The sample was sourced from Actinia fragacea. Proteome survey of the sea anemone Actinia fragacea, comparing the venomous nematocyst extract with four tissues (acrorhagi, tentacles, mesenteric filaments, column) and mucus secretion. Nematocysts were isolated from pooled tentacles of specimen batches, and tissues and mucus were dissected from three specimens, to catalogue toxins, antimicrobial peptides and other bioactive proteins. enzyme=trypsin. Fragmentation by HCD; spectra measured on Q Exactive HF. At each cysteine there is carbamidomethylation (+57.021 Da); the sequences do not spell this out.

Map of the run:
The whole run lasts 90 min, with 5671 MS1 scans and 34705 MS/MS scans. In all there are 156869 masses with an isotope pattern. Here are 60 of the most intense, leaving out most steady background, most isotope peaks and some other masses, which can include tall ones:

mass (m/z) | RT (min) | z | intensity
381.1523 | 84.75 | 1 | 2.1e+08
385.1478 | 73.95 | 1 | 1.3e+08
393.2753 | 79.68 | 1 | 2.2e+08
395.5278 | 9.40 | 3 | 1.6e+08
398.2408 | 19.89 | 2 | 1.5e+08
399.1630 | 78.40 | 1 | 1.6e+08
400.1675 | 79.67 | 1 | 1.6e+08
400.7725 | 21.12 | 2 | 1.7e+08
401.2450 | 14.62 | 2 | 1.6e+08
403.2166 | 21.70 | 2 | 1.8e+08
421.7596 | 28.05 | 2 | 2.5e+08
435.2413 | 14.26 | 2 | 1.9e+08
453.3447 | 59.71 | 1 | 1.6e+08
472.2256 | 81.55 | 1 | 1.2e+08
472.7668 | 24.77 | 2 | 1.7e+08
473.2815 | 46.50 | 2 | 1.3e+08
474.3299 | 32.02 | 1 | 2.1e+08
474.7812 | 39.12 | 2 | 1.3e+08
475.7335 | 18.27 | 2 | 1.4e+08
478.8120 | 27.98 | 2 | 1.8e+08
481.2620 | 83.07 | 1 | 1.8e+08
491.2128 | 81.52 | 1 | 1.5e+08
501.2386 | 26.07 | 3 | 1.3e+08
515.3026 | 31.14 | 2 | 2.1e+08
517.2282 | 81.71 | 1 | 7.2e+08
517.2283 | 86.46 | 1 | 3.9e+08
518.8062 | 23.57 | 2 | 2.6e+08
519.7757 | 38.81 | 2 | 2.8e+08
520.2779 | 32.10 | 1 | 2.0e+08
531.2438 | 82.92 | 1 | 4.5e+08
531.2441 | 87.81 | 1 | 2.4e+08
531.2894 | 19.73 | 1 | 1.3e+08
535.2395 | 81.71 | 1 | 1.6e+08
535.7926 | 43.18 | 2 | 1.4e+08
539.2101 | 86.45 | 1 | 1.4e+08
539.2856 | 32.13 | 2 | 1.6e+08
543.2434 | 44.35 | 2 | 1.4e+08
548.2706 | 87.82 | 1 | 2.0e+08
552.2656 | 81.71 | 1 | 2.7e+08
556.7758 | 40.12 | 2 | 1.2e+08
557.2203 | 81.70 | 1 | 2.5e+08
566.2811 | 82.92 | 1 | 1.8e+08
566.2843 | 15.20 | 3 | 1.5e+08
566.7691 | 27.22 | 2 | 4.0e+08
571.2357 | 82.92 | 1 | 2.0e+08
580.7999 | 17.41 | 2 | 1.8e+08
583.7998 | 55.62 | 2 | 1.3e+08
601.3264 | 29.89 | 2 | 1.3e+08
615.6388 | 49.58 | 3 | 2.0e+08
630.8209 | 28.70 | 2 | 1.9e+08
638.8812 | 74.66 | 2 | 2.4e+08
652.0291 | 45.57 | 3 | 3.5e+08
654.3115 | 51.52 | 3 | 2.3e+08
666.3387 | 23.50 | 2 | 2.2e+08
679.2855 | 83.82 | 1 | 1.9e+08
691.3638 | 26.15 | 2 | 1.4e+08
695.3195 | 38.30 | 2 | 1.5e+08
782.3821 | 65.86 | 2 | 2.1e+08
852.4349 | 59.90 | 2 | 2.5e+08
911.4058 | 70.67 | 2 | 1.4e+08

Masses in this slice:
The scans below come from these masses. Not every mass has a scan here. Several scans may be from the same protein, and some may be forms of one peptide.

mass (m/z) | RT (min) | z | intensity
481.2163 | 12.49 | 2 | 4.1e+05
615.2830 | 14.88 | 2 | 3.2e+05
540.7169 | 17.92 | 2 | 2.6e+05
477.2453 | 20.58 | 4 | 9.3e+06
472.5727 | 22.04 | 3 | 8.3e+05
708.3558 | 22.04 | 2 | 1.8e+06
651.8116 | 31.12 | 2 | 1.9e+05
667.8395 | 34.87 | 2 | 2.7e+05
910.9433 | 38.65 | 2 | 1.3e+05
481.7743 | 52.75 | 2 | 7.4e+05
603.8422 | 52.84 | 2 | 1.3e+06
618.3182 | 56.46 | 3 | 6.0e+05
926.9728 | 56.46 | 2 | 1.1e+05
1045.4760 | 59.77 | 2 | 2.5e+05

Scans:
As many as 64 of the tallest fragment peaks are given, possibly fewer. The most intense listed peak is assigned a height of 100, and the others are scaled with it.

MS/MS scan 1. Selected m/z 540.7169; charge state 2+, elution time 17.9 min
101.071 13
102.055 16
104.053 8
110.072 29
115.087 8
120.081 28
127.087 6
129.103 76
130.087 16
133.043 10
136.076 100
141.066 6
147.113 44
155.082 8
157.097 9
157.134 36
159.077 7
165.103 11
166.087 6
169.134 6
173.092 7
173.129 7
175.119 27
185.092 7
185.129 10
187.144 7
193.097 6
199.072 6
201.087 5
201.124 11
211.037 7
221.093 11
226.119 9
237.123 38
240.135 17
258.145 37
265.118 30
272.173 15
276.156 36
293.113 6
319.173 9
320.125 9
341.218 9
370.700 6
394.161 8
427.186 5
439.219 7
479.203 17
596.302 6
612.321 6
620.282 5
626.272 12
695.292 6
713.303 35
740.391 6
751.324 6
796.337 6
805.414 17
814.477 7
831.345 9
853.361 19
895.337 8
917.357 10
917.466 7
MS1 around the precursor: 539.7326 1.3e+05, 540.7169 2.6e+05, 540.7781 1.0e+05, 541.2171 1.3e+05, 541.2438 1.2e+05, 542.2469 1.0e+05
Marked peaks: {"y1": 175.119, "y3": 319.173, "y4": 479.203, "y5": 626.272, "y6": 713.303, "y8": 917.357, "b2": 221.093, "y6-18": 695.292, "y7-64": 796.337, "y8-64": 853.361, "a2": 193.097, "immonium M": 104.053, "immonium F": 120.081, "immonium C(cam)": 133.043, "immonium Y": 136.076}
Putative peptide: YGM(+15.99)SFCSGR
Confidence: firm, 99%
From: Trefoil factor 2-like (LOC116305200, A0A6P8IY78, Actinia tenebrosa)

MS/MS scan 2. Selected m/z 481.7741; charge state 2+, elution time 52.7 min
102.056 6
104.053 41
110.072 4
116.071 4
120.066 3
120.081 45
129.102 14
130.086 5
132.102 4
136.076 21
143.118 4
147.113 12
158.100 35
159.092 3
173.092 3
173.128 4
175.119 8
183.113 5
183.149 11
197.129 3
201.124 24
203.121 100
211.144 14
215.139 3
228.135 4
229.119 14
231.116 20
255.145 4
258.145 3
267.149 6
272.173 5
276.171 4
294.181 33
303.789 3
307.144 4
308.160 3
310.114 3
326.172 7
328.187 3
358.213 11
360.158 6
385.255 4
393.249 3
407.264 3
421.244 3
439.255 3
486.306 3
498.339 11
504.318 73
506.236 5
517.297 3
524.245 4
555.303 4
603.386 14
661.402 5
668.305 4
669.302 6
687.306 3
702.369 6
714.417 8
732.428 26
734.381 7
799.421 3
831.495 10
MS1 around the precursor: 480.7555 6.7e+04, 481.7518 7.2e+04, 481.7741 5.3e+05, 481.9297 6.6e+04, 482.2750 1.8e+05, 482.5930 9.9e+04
Marked peaks: {"y1": 147.113, "y2": 294.181, "y3": 407.264, "y4": 504.318, "y5": 603.386, "y6": 732.428, "y7": 831.495, "b2": 231.116, "b3": 360.158, "y1-18": 129.102, "y1-17": 130.086, "y2-18": 276.171, "y4-18": 486.306, "y6-18": 714.417, "a2": 203.121, "internal PI-28": 183.149, "internal VP": 197.129, "internal VE-28": 201.124, "internal PI": 211.144, "internal VE": 229.119, "internal EVP-18": 308.160, "internal EVP": 326.172, "internal VEV": 328.187, "internal PIF": 358.213, "internal EVPI": 439.255, "immonium E": 102.056, "immonium M": 104.053, "immonium F": 120.081}
Putative peptide: MVEVPIFK
Confidence: firm, 99%
From: Vigilin-like (LOC116290901, A0A6P8HFY0, Actinia tenebrosa)

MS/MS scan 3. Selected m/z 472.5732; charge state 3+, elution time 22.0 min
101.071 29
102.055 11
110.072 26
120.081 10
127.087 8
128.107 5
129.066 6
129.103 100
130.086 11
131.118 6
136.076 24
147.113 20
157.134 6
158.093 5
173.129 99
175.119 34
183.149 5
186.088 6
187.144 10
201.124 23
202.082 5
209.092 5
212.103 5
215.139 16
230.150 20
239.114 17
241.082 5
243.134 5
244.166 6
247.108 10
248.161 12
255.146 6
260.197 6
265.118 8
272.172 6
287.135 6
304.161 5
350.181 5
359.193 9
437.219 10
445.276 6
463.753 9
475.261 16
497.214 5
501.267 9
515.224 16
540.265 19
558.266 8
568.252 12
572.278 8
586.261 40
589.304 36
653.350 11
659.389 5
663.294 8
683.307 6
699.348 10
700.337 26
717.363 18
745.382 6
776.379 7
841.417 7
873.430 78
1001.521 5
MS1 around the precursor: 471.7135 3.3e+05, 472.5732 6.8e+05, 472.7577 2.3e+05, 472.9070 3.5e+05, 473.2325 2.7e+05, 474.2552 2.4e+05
Marked peaks: {"y1": 175.119, "y4": 475.261, "y5": 589.304, "y6": 717.363, "b2": 239.114, "b4": 515.224, "b5": 586.261, "b6": 699.348, "b6^2": 350.181, "y1-17": 158.093, "y5-17": 572.278, "y6-17": 700.337, "b4-18": 497.214, "b5-18": 568.252, "a5": 558.266, "immonium Q": 101.071, "immonium E": 102.055, "immonium H": 110.072, "immonium F": 120.081}
Putative peptide: HTFEALQNSNVR
Confidence: firm, 99%
From: Switch-associated protein 70-like (LOC116303334, A0A6P8IQN5, Actinia tenebrosa)
Another precursor seems to contribute: TVITKPLTEEER [z=3] - b2 201.124, y2 304.161, y5 663.294, y6 776.379, y7 873.430, y8 1001.521

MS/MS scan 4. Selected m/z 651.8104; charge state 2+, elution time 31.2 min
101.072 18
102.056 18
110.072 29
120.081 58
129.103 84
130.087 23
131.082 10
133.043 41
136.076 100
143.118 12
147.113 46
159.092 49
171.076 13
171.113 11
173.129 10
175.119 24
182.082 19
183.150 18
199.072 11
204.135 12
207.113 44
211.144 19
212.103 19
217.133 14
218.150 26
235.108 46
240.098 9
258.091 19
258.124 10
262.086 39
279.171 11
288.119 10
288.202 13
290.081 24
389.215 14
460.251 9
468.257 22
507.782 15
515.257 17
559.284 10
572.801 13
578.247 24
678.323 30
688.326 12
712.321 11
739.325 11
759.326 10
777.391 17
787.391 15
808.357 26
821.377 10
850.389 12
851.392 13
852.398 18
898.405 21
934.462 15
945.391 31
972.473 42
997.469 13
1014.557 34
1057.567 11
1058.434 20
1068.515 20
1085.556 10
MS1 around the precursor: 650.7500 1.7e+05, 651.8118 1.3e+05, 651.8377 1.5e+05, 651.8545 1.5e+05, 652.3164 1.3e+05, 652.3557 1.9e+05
Marked peaks: {"y1": 147.113, "y2": 204.135, "y4": 389.215, "y5": 460.251, "y7": 678.323, "y8": 777.391, "y10": 997.469, "y11": 1068.515, "b2": 235.108, "y1-18": 129.103, "y1-17": 130.087, "a2": 207.113, "immonium Y": 136.076}
Putative peptide: YAAGYVSMANAGK
Confidence: firm, 99%
From: Peptidyl-prolyl cis-trans isomerase (LOC116286995, A0A6P8H1B5, Actinia tenebrosa)

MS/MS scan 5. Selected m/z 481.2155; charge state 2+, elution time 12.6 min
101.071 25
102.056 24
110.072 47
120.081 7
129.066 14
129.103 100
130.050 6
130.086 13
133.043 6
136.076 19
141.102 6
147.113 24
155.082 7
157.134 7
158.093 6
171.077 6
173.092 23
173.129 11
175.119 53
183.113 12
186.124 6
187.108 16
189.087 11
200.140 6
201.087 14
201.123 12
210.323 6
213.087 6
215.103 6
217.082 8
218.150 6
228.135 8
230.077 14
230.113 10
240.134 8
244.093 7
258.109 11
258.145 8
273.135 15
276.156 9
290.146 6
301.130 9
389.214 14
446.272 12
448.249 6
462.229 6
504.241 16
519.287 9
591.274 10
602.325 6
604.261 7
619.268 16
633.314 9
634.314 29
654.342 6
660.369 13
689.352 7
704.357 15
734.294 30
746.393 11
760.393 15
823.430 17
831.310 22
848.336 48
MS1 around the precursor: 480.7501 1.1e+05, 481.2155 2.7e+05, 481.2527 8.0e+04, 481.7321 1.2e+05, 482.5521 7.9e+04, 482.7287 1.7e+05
Marked peaks: {"y1": 175.119, "y2": 290.146, "y3": 389.214, "y4": 504.241, "y5": 619.268, "y6": 734.294, "y7": 848.336, "b2": 228.135, "y1-17": 158.093, "y5-18^2": 301.130, "y7-17": 831.310, "a2": 200.140}
Putative peptide: INDDDVDR
Confidence: firm, 99%
From: Coatomer subunit beta (LOC116298079, A0A6P8IBR2, Actinia tenebrosa)

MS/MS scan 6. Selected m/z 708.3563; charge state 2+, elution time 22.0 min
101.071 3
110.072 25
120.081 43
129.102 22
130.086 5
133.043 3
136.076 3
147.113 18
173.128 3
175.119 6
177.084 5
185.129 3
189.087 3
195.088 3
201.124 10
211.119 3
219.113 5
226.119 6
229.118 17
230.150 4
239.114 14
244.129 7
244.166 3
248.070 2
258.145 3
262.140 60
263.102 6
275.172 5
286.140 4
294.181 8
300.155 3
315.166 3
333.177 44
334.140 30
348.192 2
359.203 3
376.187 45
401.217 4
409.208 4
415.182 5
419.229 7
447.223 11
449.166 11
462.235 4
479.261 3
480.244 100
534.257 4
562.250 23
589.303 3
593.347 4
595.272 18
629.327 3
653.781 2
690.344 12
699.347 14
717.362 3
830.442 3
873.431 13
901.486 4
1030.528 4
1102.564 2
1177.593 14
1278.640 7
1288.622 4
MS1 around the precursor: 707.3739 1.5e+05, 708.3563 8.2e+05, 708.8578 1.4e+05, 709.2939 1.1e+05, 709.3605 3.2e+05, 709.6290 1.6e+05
The same neutral mass as scan 3, in a different charge state and at about the same time. Shared peaks include that scan's b2, b6, y1, y5 and y6.
Marked peaks: {"y1": 175.119, "y5": 589.303, "y6": 717.362, "y7": 830.442, "y8": 901.486, "y9": 1030.528, "y10": 1177.593, "y11": 1278.640, "b2": 239.114, "b6": 699.347, "a2": 211.119, "immonium Q": 101.071, "immonium H": 110.072, "immonium F": 120.081}
Putative peptide: HTFEALQNSNVR
Confidence: firm, 99%
From: Switch-associated protein 70-like (LOC116303334, A0A6P8IQN5, Actinia tenebrosa)

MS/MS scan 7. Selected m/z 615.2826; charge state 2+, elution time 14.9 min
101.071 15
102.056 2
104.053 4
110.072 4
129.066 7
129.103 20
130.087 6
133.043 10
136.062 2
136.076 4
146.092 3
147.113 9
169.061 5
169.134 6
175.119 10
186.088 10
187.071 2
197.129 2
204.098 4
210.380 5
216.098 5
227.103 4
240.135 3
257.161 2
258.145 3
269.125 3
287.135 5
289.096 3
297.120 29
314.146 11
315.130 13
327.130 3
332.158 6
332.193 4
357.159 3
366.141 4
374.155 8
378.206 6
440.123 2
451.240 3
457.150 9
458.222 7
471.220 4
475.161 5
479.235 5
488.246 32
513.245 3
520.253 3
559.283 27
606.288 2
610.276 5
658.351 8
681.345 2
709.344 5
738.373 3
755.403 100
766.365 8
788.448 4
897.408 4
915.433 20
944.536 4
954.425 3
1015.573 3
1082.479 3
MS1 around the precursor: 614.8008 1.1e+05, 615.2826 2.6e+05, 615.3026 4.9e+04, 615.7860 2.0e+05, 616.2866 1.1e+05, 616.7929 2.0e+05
Marked peaks: {"y1": 175.119, "y4": 488.246, "y5": 559.283, "y6": 658.351, "y7": 755.403, "y7^2": 378.206, "y8": 915.433, "y8^2": 458.222, "b2": 187.071, "b3": 315.130, "b4": 475.161, "y4-17": 471.220, "y7-17": 738.373, "y9-18^2": 513.245, "b2-18": 169.061, "b3-18": 297.120, "b4-18": 457.150, "a1": 102.056, "a3": 287.135, "internal PV-28": 169.134, "internal GQ": 186.088, "internal PV": 197.129, "internal QC": 289.096, "internal CPV": 357.159, "immonium Q": 101.071, "immonium C(cam)": 133.043}
Putative peptide: EGQCPVAPSER
Confidence: firm, 99%
From: Trefoil factor 2-like (LOC116305200, A0A6P8IY78, Actinia tenebrosa)

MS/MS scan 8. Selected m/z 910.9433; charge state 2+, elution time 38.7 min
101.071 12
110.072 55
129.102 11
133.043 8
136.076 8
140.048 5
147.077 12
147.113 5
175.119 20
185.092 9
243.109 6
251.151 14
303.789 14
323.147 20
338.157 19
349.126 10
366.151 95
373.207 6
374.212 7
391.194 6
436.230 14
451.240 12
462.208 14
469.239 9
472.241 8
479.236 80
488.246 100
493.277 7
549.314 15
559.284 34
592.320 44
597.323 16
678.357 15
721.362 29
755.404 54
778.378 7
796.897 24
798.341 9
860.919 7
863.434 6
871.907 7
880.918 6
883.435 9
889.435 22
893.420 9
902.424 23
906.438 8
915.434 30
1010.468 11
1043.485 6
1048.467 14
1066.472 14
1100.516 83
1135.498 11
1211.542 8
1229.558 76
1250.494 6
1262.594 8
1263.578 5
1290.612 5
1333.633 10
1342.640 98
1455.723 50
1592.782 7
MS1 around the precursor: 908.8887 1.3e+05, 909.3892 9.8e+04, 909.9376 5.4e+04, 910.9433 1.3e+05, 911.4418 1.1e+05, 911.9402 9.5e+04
Against scan 7, the neutral mass is about 591.32 Da heavier. The peaks in common include scan 7's y1, y4, y5, y7 and y8. Shifted by that mass: that scan's b2 to 778.378 (b7 here), b3 to 906.438 (b8 here), b4 to 1066.472 (b9 here).
Marked peaks: {"y1": 175.119, "y3": 391.194, "y4": 488.246, "y5": 559.284, "y7": 755.404, "y8": 915.434, "y9": 1043.485, "y10": 1100.516, "y11": 1229.558, "y12": 1342.640, "y13": 1455.723, "y14": 1592.782, "y14^2": 796.897, "y15^2": 860.919, "b3": 366.151, "b4": 479.236, "b5": 592.320, "b6": 721.362, "b7": 778.378, "b8": 906.438, "b9": 1066.472, "b11": 1262.594, "b12": 1333.633, "y11-18": 1211.542, "b3-17": 349.126, "b4-17": 462.208, "b9-18": 1048.467, "a3": 338.157, "a4": 451.240, "p-17^2": 902.424, "internal PS": 185.092, "internal HL": 251.151, "internal HLLE": 493.277, "immonium Q": 101.071, "immonium H": 110.072, "immonium C(cam)": 133.043}
Putative peptide: (+43.01)-GQHLLEGQCPVAPSER
Confidence: good, 85%
From: Trefoil factor 2-like (LOC116305200, A0A6P8IY78, Actinia tenebrosa)

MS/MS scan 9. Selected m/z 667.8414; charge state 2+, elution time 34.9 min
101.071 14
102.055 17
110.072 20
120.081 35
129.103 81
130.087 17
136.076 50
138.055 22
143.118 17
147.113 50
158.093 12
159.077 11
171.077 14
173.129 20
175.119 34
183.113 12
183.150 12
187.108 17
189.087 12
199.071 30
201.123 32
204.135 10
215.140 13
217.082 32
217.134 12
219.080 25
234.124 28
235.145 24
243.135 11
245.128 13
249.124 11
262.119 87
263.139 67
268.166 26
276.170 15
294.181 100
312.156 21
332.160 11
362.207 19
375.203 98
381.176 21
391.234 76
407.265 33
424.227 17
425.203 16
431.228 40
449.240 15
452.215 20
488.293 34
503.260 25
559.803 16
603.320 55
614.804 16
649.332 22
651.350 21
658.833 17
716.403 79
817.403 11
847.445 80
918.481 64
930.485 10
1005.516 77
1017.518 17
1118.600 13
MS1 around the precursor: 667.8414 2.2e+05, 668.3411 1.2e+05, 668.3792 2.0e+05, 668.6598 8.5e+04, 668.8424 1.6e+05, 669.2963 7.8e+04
Marked peaks: {"y1": 175.119, "y4": 488.293, "y5": 603.320, "y6": 716.403, "y7": 847.445, "y7^2": 424.227, "y8": 918.481, "y9": 1005.516, "y9^2": 503.260, "y10": 1118.600, "y10^2": 559.803, "b2": 217.082, "y1-17": 158.093, "b2-18": 199.071, "b3-18": 312.156, "a1": 102.055, "a2": 189.087, "p-18^2": 658.833}
Putative peptide: ESLSAMLDANKR
Confidence: firm, 99%
From: Coatomer subunit beta (LOC116298079, A0A6P8IBR2, Actinia tenebrosa)

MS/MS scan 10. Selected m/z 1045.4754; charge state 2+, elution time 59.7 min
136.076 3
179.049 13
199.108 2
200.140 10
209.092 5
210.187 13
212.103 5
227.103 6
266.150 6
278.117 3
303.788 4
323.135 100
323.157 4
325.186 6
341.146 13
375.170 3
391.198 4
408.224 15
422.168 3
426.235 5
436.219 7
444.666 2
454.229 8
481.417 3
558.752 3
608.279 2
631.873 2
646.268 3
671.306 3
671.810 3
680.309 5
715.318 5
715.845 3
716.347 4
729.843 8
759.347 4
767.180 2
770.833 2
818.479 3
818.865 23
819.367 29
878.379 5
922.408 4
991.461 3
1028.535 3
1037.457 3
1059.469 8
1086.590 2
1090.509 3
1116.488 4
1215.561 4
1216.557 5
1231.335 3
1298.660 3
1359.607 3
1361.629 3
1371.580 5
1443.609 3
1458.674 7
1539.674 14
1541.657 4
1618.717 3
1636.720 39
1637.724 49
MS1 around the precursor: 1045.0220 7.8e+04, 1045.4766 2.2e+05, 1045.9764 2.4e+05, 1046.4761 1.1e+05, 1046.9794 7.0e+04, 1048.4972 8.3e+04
Marked peaks: {"y1": 179.049, "y2": 278.117, "y4": 422.168, "y7": 715.318, "y8": 878.379, "y9": 991.461, "y12": 1371.580, "y14": 1539.674, "y15": 1636.720, "y15^2": 818.865, "b2": 227.103, "b3": 341.146, "b4": 454.229, "y15-18": 1618.717, "b2-18": 209.092, "b3-18": 323.135, "b4-18": 436.219, "a2": 199.108, "a4": 426.235, "internal PN": 212.103, "internal PPA": 266.150, "internal PNL": 325.186, "internal PPAGCY": 646.268, "immonium Y": 136.076, "y15^2 M+1": 819.367, "y15 M+1": 1637.724}
Putative peptide: EPNLPPAGCYIYHGVSGVC
Confidence: firm, 99%
From: Trefoil factor 2-like (LOC116305200, A0A6P8IY78, Actinia tenebrosa)

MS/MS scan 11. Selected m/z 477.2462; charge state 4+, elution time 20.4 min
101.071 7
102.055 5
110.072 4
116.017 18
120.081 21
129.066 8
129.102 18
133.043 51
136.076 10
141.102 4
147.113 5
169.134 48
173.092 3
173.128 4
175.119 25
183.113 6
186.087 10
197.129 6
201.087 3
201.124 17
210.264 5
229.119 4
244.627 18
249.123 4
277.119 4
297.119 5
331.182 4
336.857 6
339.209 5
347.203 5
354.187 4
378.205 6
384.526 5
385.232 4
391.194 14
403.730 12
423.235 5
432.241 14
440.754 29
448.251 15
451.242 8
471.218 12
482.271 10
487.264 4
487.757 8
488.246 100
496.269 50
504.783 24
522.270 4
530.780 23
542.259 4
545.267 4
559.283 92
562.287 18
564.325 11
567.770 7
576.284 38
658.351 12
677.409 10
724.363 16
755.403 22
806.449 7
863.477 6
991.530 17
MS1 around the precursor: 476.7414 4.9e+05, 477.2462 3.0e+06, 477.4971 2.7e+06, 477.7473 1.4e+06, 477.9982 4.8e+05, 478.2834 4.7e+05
Compared with scan 7, the neutral mass is about 676.41 Da heavier. Recurring here: that scan's y1, y4, y5, y6, y7 and y7^2. Shifted by that mass: scan 7's b2 to 863.477 (b8 here), b3 to 991.530 (b9 here).
Marked peaks: {"y1": 175.119, "y3": 391.194, "y4": 488.246, "y4^2": 244.627, "y5": 559.283, "y6": 658.351, "y7": 755.403, "y7^2": 378.205, "b4": 451.242, "b5": 564.325, "b6": 677.409, "b6^2": 339.209, "b7": 806.449, "b7^2": 403.730, "b8": 863.477, "b8^2": 432.241, "b9": 991.530, "b9^2": 496.269, "b9^3": 331.182, "b10^2": 576.284, "b10^3": 384.526, "y4-17": 471.218, "y5-17": 542.259, "b8-18^2": 423.235, "b9-18^2": 487.264, "b9-17^2": 487.757, "b10-17^2": 567.770, "internal PV-28": 169.134, "internal GQ": 186.087, "internal PV": 197.129, "immonium Q": 101.071, "immonium E": 102.055, "immonium H": 110.072, "immonium C(cam)": 133.043}
Putative peptide: KGQHLLEGQCPVAPSER
Confidence: firm, 99%
From: Trefoil factor 2-like (LOC116305200, A0A6P8IY78, Actinia tenebrosa)

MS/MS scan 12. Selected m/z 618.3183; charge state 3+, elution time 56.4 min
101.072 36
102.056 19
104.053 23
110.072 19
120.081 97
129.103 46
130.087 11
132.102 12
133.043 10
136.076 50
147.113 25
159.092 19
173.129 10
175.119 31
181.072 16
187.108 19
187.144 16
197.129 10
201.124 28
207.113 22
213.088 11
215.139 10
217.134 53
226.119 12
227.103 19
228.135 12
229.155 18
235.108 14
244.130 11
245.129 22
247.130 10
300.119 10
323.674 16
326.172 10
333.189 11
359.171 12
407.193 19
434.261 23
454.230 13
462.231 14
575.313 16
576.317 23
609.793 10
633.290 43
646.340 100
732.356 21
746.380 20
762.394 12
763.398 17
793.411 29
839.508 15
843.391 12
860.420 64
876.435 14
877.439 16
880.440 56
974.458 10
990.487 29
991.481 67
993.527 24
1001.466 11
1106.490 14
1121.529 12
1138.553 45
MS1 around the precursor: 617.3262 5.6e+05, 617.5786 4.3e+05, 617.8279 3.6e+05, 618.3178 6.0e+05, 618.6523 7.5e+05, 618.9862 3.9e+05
Marked peaks: {"y1": 147.113, "y4": 434.261, "y6": 646.340, "y6^2": 323.674, "y7": 793.411, "y8": 880.440, "y9": 993.527, "b2": 244.130, "b3": 407.193, "b5": 633.290, "b6": 732.356, "b7": 860.420, "y1-18": 129.103, "y1-17": 130.087, "b2-18": 226.119, "b2-17": 227.103, "b7-17": 843.391, "internal IS-28": 173.129, "internal IS": 201.124, "internal SF-28": 207.113, "internal PD": 213.088, "internal FP-28": 217.134, "internal VQ": 228.135, "internal SF": 235.108, "internal FP": 245.129, "internal PDS": 300.119, "internal PEV": 326.172, "internal PEVQ": 454.230, "immonium Q": 101.072, "immonium E": 102.056, "immonium F": 120.081, "immonium Y": 136.076}
Putative peptide: DKYPEVQISFPDSSLK
Confidence: firm, 99%
From: Vigilin-like (LOC116290901, A0A6P8HFY0, Actinia tenebrosa)

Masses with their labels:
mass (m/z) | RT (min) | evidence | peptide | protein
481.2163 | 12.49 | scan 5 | INDDDVDR | Coatomer subunit beta (A0A6P8IBR2)
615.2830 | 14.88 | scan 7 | EGQCPVAPSER | Trefoil factor 2-like (A0A6P8IY78)
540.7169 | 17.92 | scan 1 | YGM(+15.99)SFCSGR | Trefoil factor 2-like (A0A6P8IY78)
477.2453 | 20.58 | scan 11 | KGQHLLEGQCPVAPSER | Trefoil factor 2-like (A0A6P8IY78)
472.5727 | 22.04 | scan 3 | HTFEALQNSNVR | Switch-associated protein 70-like (A0A6P8IQN5)
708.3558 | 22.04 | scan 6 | HTFEALQNSNVR | Switch-associated protein 70-like (A0A6P8IQN5)
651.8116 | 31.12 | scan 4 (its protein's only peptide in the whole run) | YAAGYVSMANAGK | Peptidyl-prolyl cis-trans isomerase (A0A6P8H1B5) (rests on one peptide)
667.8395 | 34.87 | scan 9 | ESLSAMLDANKR | Coatomer subunit beta (A0A6P8IBR2)
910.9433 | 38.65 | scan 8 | (+43.01)-GQHLLEGQCPVAPSER | Trefoil factor 2-like (A0A6P8IY78)
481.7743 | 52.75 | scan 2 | MVEVPIFK | Vigilin-like (A0A6P8HFY0)
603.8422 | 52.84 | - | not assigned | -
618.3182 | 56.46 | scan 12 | DKYPEVQISFPDSSLK | Vigilin-like (A0A6P8HFY0)
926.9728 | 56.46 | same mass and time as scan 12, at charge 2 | DKYPEVQISFPDSSLK | Vigilin-like (A0A6P8HFY0)
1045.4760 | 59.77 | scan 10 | EPNLPPAGCYIYHGVSGVC | Trefoil factor 2-like (A0A6P8IY78)

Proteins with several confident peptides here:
- Scans 1, 7, 8, 10 and 11: 5 peptides of Trefoil factor 2-like (LOC116305200, A0A6P8IY78, Actinia tenebrosa). These scans cover residues 74-90, 123-141 and 153-161 of its 171 residues.
- Scans 2 and 12: 2 peptides of Vigilin-like (LOC116290901, A0A6P8HFY0, Actinia tenebrosa). These scans cover residues 548-563 and 596-603 of its 1288 residues.
- Scans 5 and 9: 2 peptides of Coatomer subunit beta (LOC116298079, A0A6P8IBR2, Actinia tenebrosa). These scans cover residues 614-621 and 646-657 of its 959 residues.